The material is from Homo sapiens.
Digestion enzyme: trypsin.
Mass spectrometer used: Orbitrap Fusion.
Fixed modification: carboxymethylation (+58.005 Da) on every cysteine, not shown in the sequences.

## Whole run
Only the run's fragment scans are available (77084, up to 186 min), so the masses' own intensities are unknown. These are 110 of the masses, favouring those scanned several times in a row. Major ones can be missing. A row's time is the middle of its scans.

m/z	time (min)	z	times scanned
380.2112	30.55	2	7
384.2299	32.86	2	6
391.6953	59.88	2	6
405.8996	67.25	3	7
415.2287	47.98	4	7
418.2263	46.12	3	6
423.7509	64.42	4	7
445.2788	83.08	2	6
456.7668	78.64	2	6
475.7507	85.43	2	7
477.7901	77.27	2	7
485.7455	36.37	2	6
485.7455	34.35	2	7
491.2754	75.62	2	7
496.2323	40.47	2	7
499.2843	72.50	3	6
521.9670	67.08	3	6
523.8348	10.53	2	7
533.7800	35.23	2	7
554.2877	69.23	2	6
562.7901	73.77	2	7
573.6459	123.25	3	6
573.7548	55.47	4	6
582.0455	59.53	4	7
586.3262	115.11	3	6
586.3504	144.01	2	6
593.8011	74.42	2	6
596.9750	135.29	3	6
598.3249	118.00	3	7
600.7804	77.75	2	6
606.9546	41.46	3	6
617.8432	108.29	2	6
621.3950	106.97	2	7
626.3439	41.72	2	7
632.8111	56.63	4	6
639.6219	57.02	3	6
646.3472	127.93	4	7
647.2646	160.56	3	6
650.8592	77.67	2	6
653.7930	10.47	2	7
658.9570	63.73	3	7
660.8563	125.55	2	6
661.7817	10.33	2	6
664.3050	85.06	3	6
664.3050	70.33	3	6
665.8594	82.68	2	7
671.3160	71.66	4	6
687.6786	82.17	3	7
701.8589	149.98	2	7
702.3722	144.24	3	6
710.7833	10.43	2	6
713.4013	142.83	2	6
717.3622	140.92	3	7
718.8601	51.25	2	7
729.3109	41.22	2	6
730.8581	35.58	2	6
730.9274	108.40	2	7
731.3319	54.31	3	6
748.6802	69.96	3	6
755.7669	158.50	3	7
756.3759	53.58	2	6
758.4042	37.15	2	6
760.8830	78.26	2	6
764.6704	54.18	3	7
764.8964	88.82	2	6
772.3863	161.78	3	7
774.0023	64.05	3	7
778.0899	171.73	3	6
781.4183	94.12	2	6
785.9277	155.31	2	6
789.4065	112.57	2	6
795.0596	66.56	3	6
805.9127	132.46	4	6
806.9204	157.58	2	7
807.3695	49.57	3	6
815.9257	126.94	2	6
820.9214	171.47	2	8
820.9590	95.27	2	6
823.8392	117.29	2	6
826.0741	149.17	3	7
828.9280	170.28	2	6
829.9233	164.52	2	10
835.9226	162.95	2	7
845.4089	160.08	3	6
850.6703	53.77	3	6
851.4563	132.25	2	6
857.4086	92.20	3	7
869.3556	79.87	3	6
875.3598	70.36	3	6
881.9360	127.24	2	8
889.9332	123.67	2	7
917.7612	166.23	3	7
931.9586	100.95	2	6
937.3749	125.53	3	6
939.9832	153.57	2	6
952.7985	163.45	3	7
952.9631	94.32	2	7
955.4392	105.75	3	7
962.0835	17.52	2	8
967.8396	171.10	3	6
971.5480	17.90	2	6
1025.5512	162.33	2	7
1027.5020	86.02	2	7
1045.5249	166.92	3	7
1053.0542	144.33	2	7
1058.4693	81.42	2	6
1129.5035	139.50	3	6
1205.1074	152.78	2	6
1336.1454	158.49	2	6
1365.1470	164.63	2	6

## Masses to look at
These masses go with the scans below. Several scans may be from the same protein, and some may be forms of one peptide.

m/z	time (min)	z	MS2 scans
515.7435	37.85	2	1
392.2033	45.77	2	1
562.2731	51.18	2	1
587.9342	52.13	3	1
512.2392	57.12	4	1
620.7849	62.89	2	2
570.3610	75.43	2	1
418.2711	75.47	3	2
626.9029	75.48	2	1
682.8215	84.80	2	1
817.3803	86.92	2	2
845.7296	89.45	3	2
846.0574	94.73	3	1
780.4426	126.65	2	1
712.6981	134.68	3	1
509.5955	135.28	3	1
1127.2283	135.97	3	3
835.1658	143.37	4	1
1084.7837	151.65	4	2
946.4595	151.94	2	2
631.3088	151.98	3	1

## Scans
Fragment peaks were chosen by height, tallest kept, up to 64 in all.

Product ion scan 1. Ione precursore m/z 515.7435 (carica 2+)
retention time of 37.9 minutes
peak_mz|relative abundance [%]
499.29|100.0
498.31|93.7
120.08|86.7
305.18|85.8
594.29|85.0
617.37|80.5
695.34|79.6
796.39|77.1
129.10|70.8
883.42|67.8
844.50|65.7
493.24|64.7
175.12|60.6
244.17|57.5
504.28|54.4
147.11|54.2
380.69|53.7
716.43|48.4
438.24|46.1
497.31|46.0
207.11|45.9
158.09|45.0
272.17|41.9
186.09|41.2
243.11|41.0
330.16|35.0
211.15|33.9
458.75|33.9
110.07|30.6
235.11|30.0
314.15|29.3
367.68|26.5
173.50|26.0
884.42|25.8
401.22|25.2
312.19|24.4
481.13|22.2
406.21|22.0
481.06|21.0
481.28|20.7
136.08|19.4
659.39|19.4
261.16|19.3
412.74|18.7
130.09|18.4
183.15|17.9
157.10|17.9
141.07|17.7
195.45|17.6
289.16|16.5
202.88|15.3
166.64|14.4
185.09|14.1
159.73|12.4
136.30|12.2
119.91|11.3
Assignments:
immonium F	120.08
y1-NH3	158.09
y1	175.12
a2	207.11
b2	235.11
y4	406.21
y5	493.24
y6	594.29
y7	695.34
y8	796.39
y9	883.42
ID: FSTTTSSSGR - 0.99
Protein: Protein AF-17 (MLLT6, P55198)

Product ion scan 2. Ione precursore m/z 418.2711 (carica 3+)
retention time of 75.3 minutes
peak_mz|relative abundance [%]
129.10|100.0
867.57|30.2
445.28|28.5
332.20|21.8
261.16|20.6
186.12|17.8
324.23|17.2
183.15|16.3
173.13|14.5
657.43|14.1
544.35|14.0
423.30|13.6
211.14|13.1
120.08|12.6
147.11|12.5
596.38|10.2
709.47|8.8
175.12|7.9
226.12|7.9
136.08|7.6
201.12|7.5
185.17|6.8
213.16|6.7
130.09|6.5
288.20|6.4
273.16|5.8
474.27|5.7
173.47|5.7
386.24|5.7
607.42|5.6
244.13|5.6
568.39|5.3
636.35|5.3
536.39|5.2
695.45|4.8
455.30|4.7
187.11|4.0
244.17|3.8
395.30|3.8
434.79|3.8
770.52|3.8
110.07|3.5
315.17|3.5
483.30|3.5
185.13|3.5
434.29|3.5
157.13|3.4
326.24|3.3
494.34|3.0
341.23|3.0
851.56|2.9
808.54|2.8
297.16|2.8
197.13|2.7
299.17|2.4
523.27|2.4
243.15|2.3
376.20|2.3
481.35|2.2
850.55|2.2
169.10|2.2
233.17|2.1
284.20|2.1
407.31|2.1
Assignments:
y1-H2O	129.10
y1-NH3	130.09
y1	147.11
a2	173.13
b2	201.12
y2-H2O	243.15
y2-NH3	244.13
y2	261.16
internal-SGK	273.16
internal-VLA	284.20
internal-LAN	299.17
y3-NH3	315.17
internal-PIL	324.23
internal-ILV	326.24
y3	332.20
b4	386.24
internal-PILV	423.30
y8²⁺	434.29
y4	445.28
a5	455.30
b5	483.30
internal-PILVL	536.39
y5	544.35
a6	568.39
b6	596.38
internal-PILVLA	607.42
y6	657.43
b7	709.47
y7	770.52
b8	808.54
y8-NH3	850.55
y8	867.57
ID: ISGKPILVLANK - 0.99
Protein: ADP-ribosylation factor-like protein 13B (ARL13B, Q3SXY8)

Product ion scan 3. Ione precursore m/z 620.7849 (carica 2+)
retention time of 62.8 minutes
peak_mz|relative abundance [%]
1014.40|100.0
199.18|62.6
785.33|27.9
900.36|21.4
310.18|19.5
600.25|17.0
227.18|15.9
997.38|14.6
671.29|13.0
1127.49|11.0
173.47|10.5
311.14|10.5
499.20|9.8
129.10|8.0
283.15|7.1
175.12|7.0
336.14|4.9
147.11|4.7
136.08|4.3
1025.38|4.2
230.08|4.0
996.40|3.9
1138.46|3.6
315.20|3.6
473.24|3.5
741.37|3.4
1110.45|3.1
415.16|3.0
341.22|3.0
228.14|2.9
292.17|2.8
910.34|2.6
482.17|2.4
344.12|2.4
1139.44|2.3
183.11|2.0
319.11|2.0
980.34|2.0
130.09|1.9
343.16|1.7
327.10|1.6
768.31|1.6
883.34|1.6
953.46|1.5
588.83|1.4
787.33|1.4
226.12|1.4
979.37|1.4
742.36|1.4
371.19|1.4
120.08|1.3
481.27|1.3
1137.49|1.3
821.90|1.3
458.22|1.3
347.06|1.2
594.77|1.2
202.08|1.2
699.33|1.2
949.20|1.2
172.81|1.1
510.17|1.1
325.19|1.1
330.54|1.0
Assignments:
immonium Y	136.08
y1	175.12
a2	199.18
internal-ND-CO	202.08
b2	227.18
internal-IN	228.14
internal-ND	230.08
y2-NH3	319.11
y2	336.14
b3	341.22
internal-IND	343.16
internal-NDN	344.12
internal-NDNA	415.16
y3-NH3	482.17
y3	499.20
y4	600.25
y5	671.29
y6-NH3	768.31
y6	785.33
y7	900.36
y8-H2O	996.40
y8-NH3	997.38
y8	1014.40
y9-NH3	1110.45
y9	1127.49
ID: IINDNATYCR - 0.99
Protein: Nucleolar protein 56 (NOP56, O00567)

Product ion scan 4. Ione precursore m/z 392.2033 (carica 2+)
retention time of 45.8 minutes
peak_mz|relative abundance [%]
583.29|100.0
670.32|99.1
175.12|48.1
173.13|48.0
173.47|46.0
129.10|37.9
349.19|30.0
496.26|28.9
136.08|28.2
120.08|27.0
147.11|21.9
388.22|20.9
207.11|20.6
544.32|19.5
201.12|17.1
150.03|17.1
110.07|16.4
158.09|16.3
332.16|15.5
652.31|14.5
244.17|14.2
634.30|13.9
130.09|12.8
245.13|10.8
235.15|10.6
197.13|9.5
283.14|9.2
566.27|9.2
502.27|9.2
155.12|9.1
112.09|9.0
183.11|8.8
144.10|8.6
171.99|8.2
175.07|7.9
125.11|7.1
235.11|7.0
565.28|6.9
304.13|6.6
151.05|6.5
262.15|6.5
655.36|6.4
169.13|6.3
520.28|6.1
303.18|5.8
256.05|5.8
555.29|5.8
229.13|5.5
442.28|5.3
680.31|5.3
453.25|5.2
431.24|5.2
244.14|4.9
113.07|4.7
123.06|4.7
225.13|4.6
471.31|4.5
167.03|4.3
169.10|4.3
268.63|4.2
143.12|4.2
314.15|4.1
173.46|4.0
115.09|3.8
Assignments:
immonium R-NH3	112.09
immonium F	120.08
y1-NH3	158.09
a2	173.13
internal-SS	175.07
y1	175.12
b2-H2O	183.11
b2	201.12
internal-SF-CO	207.11
internal-SF	235.11
y2-H2O	244.14
y2-NH3	245.13
y2	262.15
y5-H2O²⁺	283.14
y3-NH3	332.16
y3	349.19
y4	496.26
y5-H2O	565.28
y5	583.29
y6-H2O	652.31
y6	670.32
ID: LSSFSSR - 0.99
Protein: Arf-GAP with SH3 domain, ANK repeat and PH domain-containing protein 1 (ASAP1, Q9ULH1)

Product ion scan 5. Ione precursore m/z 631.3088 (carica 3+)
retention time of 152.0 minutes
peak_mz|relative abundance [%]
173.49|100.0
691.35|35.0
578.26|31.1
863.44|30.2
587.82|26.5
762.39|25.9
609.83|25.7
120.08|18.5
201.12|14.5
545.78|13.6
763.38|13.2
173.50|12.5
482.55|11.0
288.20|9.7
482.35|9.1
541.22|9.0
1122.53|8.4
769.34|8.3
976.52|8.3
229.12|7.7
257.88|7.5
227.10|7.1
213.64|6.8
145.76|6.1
Assignments:
immonium F	120.08
a2	201.12
internal-PE	227.10
b2	229.12
y2	288.20
y4	578.26
y5	691.35
y6	762.39
b7	769.34
y7	863.44
y8	976.52
ID: IDPENAEFLTALCELR - 0.99
Protein: Interferon-induced protein with tetratricopeptide repeats 5 (IFIT5, Q13325)

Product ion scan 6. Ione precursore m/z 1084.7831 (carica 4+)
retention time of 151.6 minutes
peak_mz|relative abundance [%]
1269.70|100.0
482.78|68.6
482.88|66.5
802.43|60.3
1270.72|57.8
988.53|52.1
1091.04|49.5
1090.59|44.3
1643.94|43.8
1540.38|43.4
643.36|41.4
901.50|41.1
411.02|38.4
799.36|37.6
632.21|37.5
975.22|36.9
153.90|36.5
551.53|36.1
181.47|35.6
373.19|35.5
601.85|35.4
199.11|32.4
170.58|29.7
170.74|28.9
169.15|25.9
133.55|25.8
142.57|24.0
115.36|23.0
Assignments:
internal-PFQ	373.19
b15-H2O²⁺	799.36
y7	802.43
y8	901.50
y9	988.53
y12	1269.70
ID: KQNEQEQAELDGTSGLAELDPEPTNPFQPIASVIIENEGK - 0.60; alternatively something else - 0.40
Protein: ADP-ribosylation factor-like protein 13B (ARL13B, Q3SXY8), if the peptide is right

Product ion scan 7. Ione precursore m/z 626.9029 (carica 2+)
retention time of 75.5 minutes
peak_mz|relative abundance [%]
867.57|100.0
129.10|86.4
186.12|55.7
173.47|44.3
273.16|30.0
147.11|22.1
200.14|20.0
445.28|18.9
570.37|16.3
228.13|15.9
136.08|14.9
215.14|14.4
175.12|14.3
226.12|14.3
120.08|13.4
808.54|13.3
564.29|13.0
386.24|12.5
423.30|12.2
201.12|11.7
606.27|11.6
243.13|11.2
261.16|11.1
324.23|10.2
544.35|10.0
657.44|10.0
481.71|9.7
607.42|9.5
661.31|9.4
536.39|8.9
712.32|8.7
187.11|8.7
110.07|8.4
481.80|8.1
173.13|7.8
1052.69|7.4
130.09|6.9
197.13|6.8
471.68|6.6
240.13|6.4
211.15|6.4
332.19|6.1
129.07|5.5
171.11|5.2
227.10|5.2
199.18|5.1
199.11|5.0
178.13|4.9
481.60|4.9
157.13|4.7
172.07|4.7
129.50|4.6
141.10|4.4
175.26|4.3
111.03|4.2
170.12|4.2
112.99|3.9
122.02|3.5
The same neutral mass as scan 2, at another charge and at about the same time. Shared peaks include scan 2's b8, y1, y2, y3, y4, y5, y6 and y8.
Assignments:
y1-H2O	129.10
y1-NH3	130.09
y1	147.11
a2	173.13
b2	201.12
b3-H2O	240.13
y2	261.16
internal-SGK	273.16
internal-PIL	324.23
y3	332.19
b4	386.24
internal-PILV	423.30
y4	445.28
y5	544.35
y11²⁺	570.37
internal-PILVLA	607.42
y6	657.44
b8	808.54
y8	867.57
y10	1052.69
ID: ISGKPILVLANK - 0.99
Protein: ADP-ribosylation factor-like protein 13B (ARL13B, Q3SXY8)

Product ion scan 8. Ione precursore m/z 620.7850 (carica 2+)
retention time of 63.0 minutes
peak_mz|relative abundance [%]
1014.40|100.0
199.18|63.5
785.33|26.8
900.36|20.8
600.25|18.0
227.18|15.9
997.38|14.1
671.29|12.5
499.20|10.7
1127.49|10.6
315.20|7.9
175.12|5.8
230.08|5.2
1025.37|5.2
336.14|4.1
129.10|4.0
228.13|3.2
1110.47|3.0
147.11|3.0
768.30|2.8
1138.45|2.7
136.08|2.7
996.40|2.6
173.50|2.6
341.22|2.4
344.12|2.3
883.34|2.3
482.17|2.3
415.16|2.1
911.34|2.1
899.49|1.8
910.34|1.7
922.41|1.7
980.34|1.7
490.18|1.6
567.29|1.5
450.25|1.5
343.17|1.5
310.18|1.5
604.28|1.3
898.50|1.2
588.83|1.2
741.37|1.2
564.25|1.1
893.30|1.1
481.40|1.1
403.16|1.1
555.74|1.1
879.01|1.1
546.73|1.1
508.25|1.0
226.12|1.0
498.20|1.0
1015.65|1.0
Same precursor as scan 3 and at about the same time. The peaks in common include scan 3's y2, y3, y4, y5, y6, y7, y8 and y9.
Assignments:
immonium Y	136.08
y1	175.12
a2	199.18
b2	227.18
internal-IN	228.13
internal-ND	230.08
y2	336.14
b3	341.22
internal-IND	343.17
internal-NDN	344.12
internal-NDNA	415.16
y3-NH3	482.17
y3	499.20
y9-NH3²⁺	555.74
y9²⁺	564.25
y4	600.25
y5	671.29
y6-NH3	768.30
y6	785.33
y7-NH3	883.34
y7	900.36
y8-H2O	996.40
y8-NH3	997.38
y8	1014.40
y9-NH3	1110.47
y9	1127.49
ID: IINDNATYCR - 0.99
Protein: Nucleolar protein 56 (NOP56, O00567)

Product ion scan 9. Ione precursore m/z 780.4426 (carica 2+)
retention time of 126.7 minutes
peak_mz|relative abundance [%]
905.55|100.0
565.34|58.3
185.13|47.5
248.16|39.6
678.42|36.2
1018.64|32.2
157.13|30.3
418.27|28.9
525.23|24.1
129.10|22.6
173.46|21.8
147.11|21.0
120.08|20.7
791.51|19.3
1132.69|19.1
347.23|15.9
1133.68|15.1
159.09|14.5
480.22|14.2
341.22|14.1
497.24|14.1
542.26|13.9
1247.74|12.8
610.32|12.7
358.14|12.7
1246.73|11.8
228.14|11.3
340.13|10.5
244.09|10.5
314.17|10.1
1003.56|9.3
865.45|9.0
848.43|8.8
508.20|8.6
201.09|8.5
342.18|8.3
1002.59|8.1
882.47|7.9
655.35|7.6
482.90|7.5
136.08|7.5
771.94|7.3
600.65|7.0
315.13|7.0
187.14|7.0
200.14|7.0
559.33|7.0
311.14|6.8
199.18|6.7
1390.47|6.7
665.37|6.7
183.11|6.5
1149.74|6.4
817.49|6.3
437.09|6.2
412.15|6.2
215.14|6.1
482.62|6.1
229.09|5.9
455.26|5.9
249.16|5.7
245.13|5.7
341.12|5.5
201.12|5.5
Assignments:
immonium F	120.08
y1-H2O	129.10
y1	147.11
a2	157.13
internal-VT-H2O	183.11
b2	185.13
internal-NI-CO	200.14
internal-VT	201.12
internal-NI	228.14
internal-NN	229.09
internal-EN	244.09
y2	248.16
b3	314.17
internal-AEN	315.13
internal-ENN-H2O	340.13
internal-INL	341.22
internal-NNI	342.18
y3	347.23
internal-ENN	358.14
y4	418.27
internal-NINL	455.26
b5-NH3	525.23
b5	542.26
y5	565.34
b6	655.35
y6	678.42
precursor-NH3²⁺	771.94
y7	791.51
b8-NH3	865.45
b8	882.47
y8	905.55
y9	1018.64
y10	1132.69
y11	1246.73
y11 13C	1247.74
ID: LAENNINLIFAVTK - 0.99
Protein: Integrin beta-5 (ITGB5, P18084)

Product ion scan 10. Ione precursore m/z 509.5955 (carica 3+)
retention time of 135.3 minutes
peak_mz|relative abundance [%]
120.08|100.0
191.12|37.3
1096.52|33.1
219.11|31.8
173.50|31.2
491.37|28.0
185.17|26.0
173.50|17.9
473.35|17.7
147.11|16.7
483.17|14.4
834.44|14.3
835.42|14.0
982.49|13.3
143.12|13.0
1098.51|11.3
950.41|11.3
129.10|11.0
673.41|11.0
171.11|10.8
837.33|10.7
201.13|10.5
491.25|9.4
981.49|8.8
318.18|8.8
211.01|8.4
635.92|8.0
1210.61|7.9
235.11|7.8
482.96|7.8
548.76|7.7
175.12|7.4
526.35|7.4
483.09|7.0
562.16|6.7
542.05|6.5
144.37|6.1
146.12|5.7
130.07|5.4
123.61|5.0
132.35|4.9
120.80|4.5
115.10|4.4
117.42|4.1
Assignments:
immonium F	120.08
y1-H2O	129.10
internal-AV-CO	143.12
y1	147.11
internal-AV	171.11
a2	191.12
b2	219.11
b3	318.18
y7²⁺	491.25
y8²⁺	548.76
y5	673.41
y6	834.44
y7	981.49
y8	1096.52
ID: FAVLDFCYHLLK - 0.99
Protein: Cytoplasmic FMR1-interacting protein 1 (CYFIP1, Q7L576)

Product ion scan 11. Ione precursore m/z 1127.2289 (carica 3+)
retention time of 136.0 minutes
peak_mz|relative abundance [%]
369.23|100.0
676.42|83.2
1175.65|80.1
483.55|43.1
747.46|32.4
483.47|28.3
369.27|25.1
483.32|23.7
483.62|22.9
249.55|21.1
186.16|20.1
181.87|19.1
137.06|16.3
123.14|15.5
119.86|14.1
Assignments:
y3	369.23
y6	676.42
y7	747.46
y11	1175.65
ID: LSYGAFTNQIFVSTSTDSPTSPTTEAPPLPPR - 0.60; alternatively something else - 0.40
Protein: Arf-GAP with SH3 domain, ANK repeat and PH domain-containing protein 1 (ASAP1, Q9ULH1), if the peptide is right

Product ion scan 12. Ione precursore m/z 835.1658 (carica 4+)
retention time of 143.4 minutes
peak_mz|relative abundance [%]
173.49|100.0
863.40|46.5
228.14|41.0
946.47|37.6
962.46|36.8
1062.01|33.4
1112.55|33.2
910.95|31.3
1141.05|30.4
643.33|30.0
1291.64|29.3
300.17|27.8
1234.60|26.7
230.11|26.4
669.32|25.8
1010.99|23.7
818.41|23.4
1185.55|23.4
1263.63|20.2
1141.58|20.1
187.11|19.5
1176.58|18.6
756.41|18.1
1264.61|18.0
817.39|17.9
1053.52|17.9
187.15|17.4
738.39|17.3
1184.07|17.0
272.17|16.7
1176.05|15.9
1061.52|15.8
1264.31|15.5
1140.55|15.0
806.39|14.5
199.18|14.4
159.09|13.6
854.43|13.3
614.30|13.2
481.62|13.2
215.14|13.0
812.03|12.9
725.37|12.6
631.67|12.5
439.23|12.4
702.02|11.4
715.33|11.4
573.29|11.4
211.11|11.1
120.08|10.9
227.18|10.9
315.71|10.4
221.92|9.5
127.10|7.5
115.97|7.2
Assignments: no assignments
ID: no reliable match

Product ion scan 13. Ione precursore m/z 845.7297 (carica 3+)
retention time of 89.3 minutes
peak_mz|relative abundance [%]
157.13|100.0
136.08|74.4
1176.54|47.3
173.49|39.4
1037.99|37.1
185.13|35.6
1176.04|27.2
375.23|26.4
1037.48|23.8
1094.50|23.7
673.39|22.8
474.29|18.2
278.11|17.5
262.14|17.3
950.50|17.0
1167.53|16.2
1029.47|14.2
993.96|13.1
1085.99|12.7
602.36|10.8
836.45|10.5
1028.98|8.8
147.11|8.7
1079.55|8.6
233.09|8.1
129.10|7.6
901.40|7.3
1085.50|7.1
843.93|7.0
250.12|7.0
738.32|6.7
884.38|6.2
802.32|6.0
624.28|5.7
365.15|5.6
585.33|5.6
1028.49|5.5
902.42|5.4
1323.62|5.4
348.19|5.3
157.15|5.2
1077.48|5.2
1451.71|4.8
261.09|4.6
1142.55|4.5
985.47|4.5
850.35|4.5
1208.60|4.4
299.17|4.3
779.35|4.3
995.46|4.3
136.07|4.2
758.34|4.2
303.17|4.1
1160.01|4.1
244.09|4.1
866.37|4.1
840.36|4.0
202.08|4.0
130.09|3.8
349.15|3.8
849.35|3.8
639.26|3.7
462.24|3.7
Assignments:
y1-H2O	129.10
y1-NH3	130.09
immonium Y	136.08
y1	147.11
a2	157.13
b2	185.13
internal-NS	202.08
internal-QD	244.09
internal-YN-CO	250.12
y2	262.14
internal-YN	278.11
internal-AQV	299.17
b3	348.19
internal-NYA	349.15
internal-YNS	365.15
y3	375.23
b4	462.24
y4	474.29
y5-NH3	585.33
y5	602.36
y6	673.39
y7	836.45
y8	950.50
y17²⁺	993.96
y18-H2O²⁺	1028.49
y18-NH3²⁺	1028.98
y18-NH3²⁺ 13C	1029.47
y18²⁺	1037.48
y18²⁺ 13C	1037.99
y9	1079.55
b10	1085.50
y19-NH3²⁺	1085.99
y19²⁺	1094.50
y20-NH3²⁺	1167.53
y20²⁺	1176.04
y20²⁺ 13C	1176.54
ID: AIYNSGQDHVQNEENYAQVLDK - 0.99
Protein: Arf-GAP with SH3 domain, ANK repeat and PH domain-containing protein 1 (ASAP1, Q9ULH1)

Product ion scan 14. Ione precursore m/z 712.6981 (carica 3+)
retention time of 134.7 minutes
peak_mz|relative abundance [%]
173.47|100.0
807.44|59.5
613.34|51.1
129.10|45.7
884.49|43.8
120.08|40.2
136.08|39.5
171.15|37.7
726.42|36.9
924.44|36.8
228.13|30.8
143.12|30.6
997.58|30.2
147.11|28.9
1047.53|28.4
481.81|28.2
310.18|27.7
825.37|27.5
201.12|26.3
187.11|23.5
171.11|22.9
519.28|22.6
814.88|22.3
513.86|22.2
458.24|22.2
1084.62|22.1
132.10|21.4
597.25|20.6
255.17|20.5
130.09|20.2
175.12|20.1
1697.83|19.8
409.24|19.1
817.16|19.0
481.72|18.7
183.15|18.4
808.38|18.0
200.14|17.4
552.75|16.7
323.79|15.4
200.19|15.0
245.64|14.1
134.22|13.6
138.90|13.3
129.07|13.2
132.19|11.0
Assignments:
immonium F	120.08
y1-H2O	129.10
y1-NH3	130.09
immonium Y	136.08
y1	147.11
y2	310.18
y3	409.24
b5	597.25
y5	613.34
y6	726.42
b7	825.37
y8	884.49
b8	924.44
y9	997.58
y10	1084.62
ID: LCHNALDVQSLSALGFVYK - 0.99
Protein: Interferon-induced protein with tetratricopeptide repeats 5 (IFIT5, Q13325)

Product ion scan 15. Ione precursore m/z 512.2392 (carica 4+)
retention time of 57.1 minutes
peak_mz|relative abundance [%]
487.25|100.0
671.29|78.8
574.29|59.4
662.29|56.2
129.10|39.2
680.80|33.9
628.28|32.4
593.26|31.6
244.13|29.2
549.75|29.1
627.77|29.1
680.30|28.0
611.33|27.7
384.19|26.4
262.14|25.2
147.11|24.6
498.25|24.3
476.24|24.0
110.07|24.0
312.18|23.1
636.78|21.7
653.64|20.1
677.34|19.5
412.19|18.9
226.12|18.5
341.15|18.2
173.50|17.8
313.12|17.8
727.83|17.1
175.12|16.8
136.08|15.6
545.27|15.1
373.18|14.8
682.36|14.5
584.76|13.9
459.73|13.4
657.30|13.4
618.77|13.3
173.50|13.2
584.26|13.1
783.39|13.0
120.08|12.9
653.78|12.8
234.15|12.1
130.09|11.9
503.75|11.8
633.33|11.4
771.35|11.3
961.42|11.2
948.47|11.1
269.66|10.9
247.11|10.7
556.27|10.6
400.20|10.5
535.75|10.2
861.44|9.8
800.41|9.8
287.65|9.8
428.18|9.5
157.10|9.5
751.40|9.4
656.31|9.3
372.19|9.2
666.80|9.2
Assignments:
immonium H	110.07
immonium F	120.08
y1-H2O	129.10
y1-NH3	130.09
y1	147.11
a2	157.10
internal-PQ	226.12
y4²⁺	244.13
y2	262.14
y5²⁺	287.65
internal-PQD	341.15
y3-H2O	372.19
y3-NH3	373.18
internal-SPQD	428.18
y4	487.25
b9²⁺	549.75
y5-H2O	556.27
y5	574.29
b10-H2O²⁺	584.26
b10-H2O²⁺ 13C	584.76
b10²⁺	593.26
b11-H2O²⁺	627.77
b11-H2O²⁺ 13C	628.28
b11²⁺	636.78
y17³⁺	653.64
b12-H2O²⁺	671.29
b12²⁺	680.30
b12²⁺ 13C	680.80
b13-H2O²⁺	727.83
b14-H2O²⁺	771.35
b7	800.41
y8	861.44
y9	948.47
b8	961.42
ID: SPRPQSFCHSSSISPQDK - 0.99
Protein: Arf-GAP with SH3 domain, ANK repeat and PH domain-containing protein 1 (ASAP1, Q9ULH1)

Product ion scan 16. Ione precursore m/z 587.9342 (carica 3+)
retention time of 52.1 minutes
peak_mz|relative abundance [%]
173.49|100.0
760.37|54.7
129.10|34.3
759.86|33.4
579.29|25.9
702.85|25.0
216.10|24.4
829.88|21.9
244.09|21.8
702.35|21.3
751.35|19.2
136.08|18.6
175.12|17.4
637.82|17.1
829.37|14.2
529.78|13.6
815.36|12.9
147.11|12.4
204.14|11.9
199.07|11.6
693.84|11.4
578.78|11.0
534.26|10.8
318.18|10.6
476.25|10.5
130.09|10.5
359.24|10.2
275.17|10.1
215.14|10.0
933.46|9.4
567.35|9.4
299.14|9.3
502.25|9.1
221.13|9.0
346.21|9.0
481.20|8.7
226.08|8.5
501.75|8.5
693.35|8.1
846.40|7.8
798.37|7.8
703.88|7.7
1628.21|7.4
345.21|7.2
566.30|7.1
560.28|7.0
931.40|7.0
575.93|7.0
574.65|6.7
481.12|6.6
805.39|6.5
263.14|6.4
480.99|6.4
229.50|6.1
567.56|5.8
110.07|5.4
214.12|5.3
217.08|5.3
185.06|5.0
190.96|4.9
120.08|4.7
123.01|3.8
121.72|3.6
Assignments:
y1-H2O	129.10
y1-NH3	130.09
y1	147.11
y2	204.14
a2	216.10
b2-H2O	226.08
b2	244.09
y3	318.18
y5	476.25
y10²⁺	529.78
y11-NH3²⁺	578.78
y12²⁺	637.82
y13-H2O²⁺	693.35
y13-NH3²⁺	693.84
y13²⁺	702.35
y13²⁺ 13C	702.85
y14-NH3²⁺	751.35
y14²⁺	759.86
y14²⁺ 13C	760.37
y8	805.39
y15-H2O²⁺	815.36
ID: NEDETDRPSLESANGK - 0.99
Protein: ADP-ribosylation factor-like protein 13B (ARL13B, Q3SXY8)

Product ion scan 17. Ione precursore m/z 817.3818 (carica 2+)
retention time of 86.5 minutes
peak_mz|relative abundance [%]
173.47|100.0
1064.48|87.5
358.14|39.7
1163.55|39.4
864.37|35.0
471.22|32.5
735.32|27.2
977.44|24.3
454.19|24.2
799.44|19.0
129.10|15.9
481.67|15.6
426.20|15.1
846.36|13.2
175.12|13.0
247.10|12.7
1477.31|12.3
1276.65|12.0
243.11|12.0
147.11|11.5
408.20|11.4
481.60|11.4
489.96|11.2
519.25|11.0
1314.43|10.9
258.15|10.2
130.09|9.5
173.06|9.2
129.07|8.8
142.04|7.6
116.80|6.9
Assignments:
y1-H2O	129.10
y1-NH3	130.09
y1	147.11
b2	173.06
internal-GGQ	243.11
y2-NH3	258.15
b4	358.14
b5-NH3	454.19
b5	471.22
y4	519.25
y6	735.32
y7-H2O	846.36
y7	864.37
y8	977.44
y9	1064.48
y10	1163.55
ID: DGGQLVSIESEDEQK - 0.99
Protein: Layilin (LAYN, Q6UX15)

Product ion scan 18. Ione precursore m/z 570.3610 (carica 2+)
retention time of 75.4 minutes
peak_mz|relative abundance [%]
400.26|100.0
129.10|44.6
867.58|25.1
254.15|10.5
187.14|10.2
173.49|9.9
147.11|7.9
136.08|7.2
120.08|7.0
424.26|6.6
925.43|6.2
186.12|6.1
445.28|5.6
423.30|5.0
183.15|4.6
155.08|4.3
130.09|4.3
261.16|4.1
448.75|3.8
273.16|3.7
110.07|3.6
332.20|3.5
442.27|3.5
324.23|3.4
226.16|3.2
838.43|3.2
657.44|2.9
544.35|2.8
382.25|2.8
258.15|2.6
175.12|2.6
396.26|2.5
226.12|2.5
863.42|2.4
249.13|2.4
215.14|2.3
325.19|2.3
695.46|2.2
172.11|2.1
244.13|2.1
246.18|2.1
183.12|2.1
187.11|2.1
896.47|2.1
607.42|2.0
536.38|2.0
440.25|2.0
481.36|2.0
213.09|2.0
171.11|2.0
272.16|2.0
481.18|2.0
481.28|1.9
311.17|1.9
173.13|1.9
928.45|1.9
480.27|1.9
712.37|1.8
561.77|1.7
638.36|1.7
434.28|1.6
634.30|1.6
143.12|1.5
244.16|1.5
Against scan 7, this peptide measures about 113.08 Da lighter. Recurring here: that scan's y1, y2, y3, y4, y5, y6 and y8. Shifted by that mass: scan 7's b4 to 273.16 (b3 here), b8 to 695.46 (b7 here).
Assignments:
y1-H2O	129.10
y1-NH3	130.09
y1	147.11
y2-NH3	244.13
y2	261.16
b3	273.16
y3	332.20
b8-NH3²⁺	396.26
y8²⁺	434.28
y4	445.28
y5	544.35
y6	657.44
b7	695.46
y8	867.58
ID: SGKPILVLANK - 0.99
Protein: ADP-ribosylation factor-like protein 13B (ARL13B, Q3SXY8)

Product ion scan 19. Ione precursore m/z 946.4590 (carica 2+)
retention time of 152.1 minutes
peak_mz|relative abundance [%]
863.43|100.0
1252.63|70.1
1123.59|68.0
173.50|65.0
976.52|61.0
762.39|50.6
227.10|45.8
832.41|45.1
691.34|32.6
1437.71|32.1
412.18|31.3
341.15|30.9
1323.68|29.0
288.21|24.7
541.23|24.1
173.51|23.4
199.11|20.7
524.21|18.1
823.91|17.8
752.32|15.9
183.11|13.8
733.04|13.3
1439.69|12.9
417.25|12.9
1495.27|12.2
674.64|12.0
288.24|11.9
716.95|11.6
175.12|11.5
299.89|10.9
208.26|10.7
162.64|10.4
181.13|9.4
Same neutral mass as scan 5, at another charge and at about the same time. The peaks in common include scan 5's y2, y5, y6, y7 and y8.
Assignments:
y1	175.12
internal-PE-CO	199.11
internal-PE	227.10
y2	288.21
internal-PEN	341.15
internal-PENA	412.18
y3	417.25
internal-PENAE	541.23
y5	691.34
b7-NH3	752.32
y6	762.39
y14-NH3²⁺	823.91
y14²⁺	832.41
y7	863.43
y8	976.52
y9	1123.59
y10	1252.63
y11	1323.68
y12	1437.71
ID: IDPENAEFLTALCELR - 0.99
Protein: Interferon-induced protein with tetratricopeptide repeats 5 (IFIT5, Q13325)

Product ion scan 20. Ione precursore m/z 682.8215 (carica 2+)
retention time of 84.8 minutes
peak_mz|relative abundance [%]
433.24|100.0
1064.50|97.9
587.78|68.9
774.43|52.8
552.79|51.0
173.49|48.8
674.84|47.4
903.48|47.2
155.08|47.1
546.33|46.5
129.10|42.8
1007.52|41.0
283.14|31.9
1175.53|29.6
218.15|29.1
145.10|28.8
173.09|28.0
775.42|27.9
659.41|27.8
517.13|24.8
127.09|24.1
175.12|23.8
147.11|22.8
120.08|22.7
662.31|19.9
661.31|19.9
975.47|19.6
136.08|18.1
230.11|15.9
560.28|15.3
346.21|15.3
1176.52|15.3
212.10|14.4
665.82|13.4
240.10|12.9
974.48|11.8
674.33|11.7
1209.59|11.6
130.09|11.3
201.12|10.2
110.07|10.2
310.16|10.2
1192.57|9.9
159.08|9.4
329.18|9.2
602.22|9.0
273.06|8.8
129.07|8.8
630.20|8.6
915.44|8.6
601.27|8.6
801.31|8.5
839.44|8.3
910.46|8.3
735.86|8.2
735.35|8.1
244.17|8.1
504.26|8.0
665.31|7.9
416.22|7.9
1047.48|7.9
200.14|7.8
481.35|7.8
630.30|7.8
Assignments:
y1-H2O	129.10
y1-NH3	130.09
a2	145.10
y1	147.11
b2-H2O	155.08
b2	173.09
y2-H2O	200.14
y2-NH3	201.12
internal-TQ-H2O	212.10
y2	218.15
internal-TQ	230.11
b3-H2O	283.14
y3-NH3	329.18
y3	346.21
y4-NH3	416.22
y4	433.24
y5	546.33
y10-H2O²⁺	587.78
y6	659.41
y7	774.43
b7-H2O	801.31
y8	903.48
y9-NH3	1047.48
y9	1064.50
y10-NH3	1175.53
y10	1192.57
ID: ATQCEDLLSQAK - 0.99
Protein: Arf-GAP with SH3 domain, ANK repeat and PH domain-containing protein 1 (ASAP1, Q9ULH1)

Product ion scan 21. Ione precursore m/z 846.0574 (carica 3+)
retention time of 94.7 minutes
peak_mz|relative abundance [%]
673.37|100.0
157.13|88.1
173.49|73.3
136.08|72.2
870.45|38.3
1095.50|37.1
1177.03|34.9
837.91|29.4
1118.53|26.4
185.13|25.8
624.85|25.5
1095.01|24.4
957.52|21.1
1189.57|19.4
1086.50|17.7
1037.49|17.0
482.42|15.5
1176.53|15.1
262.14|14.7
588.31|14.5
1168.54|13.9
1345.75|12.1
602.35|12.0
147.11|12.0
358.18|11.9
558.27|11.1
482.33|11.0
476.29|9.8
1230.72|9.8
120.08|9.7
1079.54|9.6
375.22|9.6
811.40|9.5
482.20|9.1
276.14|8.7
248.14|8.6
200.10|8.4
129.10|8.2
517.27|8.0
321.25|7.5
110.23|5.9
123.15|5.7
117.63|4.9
Relative to scan 13, this peptide measures about 0.98 Da heavier. The peaks in common include that scan's b2, y1, y2, y3, y5, y9 and y18²⁺. Moved by the same mass, divided by the ion's charge: that scan's b10 to 1086.50, y19²⁺ to 1095.01, y20²⁺ to 1176.53.
Assignments:
y1-H2O	129.10
immonium Y	136.08
y1	147.11
a2	157.13
b2	185.13
y2	262.14
y3	375.22
y5	602.35
y18²⁺	1037.49
y9	1079.54
b10	1086.50
y19²⁺	1095.01
y19²⁺ 13C	1095.50
y20²⁺	1176.53
y20²⁺ 13C	1177.03
ID: AIYN[Deamidated]SGQDHVQNEENYAQVLDK - 0.85; alternatively something else - 0.15
Protein: Arf-GAP with SH3 domain, ANK repeat and PH domain-containing protein 1 (ASAP1, Q9ULH1)

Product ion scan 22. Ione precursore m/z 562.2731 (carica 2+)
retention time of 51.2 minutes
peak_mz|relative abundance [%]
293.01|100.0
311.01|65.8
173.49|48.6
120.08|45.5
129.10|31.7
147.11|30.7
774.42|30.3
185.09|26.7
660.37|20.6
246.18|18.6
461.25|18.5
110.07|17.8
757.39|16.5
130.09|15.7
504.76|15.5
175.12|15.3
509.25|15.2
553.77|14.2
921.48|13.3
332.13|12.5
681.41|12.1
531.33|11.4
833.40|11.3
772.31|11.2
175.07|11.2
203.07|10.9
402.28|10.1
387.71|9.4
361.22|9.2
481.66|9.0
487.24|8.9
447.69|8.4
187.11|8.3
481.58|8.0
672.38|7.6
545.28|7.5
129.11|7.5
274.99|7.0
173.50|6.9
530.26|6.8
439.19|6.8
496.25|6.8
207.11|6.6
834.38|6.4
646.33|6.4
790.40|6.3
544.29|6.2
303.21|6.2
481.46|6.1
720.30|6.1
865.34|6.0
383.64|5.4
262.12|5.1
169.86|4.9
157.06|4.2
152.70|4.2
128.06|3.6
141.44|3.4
Assignments:
immonium F	120.08
y1-H2O	129.10
y1-NH3	130.09
y1	147.11
a2	175.07
b2	203.07
y2	303.21
b3-H2O	332.13
y6²⁺	387.71
y3	402.28
y7²⁺	461.25
y8-NH3²⁺	496.25
y8²⁺	504.76
y4	531.33
precursor-NH3²⁺	553.77
y5	660.37
y6-NH3	757.39
y6	774.42
y7	921.48
ID: DSFNEEVRK - 0.99
Protein: Integrin beta-5 (ITGB5, P18084)

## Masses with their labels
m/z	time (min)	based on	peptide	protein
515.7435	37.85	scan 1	FSTTTSSSGR	MLLT6
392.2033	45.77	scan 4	LSSFSSR	ASAP1
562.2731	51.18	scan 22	DSFNEEVRK	ITGB5
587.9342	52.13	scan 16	NEDETDRPSLESANGK	ARL13B
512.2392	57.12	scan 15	SPRPQSFCHSSSISPQDK	ASAP1
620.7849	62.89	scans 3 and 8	IINDNATYCR	NOP56
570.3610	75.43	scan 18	SGKPILVLANK	ARL13B
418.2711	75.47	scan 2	ISGKPILVLANK	ARL13B
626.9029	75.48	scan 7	ISGKPILVLANK	ARL13B
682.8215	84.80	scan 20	ATQCEDLLSQAK	ASAP1
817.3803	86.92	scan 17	DGGQLVSIESEDEQK	LAYN
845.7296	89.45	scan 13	AIYNSGQDHVQNEENYAQVLDK	ASAP1
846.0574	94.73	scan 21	AIYN[Deamidated]SGQDHVQNEENYAQVLDK	ASAP1
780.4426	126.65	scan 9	LAENNINLIFAVTK	ITGB5
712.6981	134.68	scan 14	LCHNALDVQSLSALGFVYK	IFIT5
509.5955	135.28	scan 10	FAVLDFCYHLLK	CYFIP1
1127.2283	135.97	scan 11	LSYGAFTNQIFVSTSTDSPTSPTTEAPPLPPR (uncertain)	ASAP1, if the peptide is right
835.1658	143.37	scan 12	no label	-
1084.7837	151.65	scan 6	KQNEQEQAELDGTSGLAELDPEPTNPFQPIASVIIENEGK (uncertain)	ARL13B, if the peptide is right
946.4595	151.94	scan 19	IDPENAEFLTALCELR	IFIT5
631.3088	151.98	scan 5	IDPENAEFLTALCELR	IFIT5

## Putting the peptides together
- Scans 2, 7, 16 and 18: 3 peptides of ADP-ribosylation factor-like protein 13B (ARL13B, Q3SXY8). These scans cover residues 120-131 and 330-345 of its 428 residues. Scan 6 may belong here too.
- Scans 4, 13, 15, 20 and 21: 4 peptides of Arf-GAP with SH3 domain, ANK repeat and PH domain-containing protein 1 (ASAP1, Q9ULH1). These scans cover residues 8-14, 80-101, 682-693 and 733-750 of its 1129 residues. Scan 11 may belong here too.
- Scans 5, 14 and 19: 2 peptides of Interferon-induced protein with tetratricopeptide repeats 5 (IFIT5, Q13325). These scans cover residues 428-446 and 464-479 of its 482 residues.
- Scans 9 and 22: 2 peptides of Integrin beta-5 (ITGB5, P18084). These scans cover residues 228-236 and 326-339 of its 799 residues.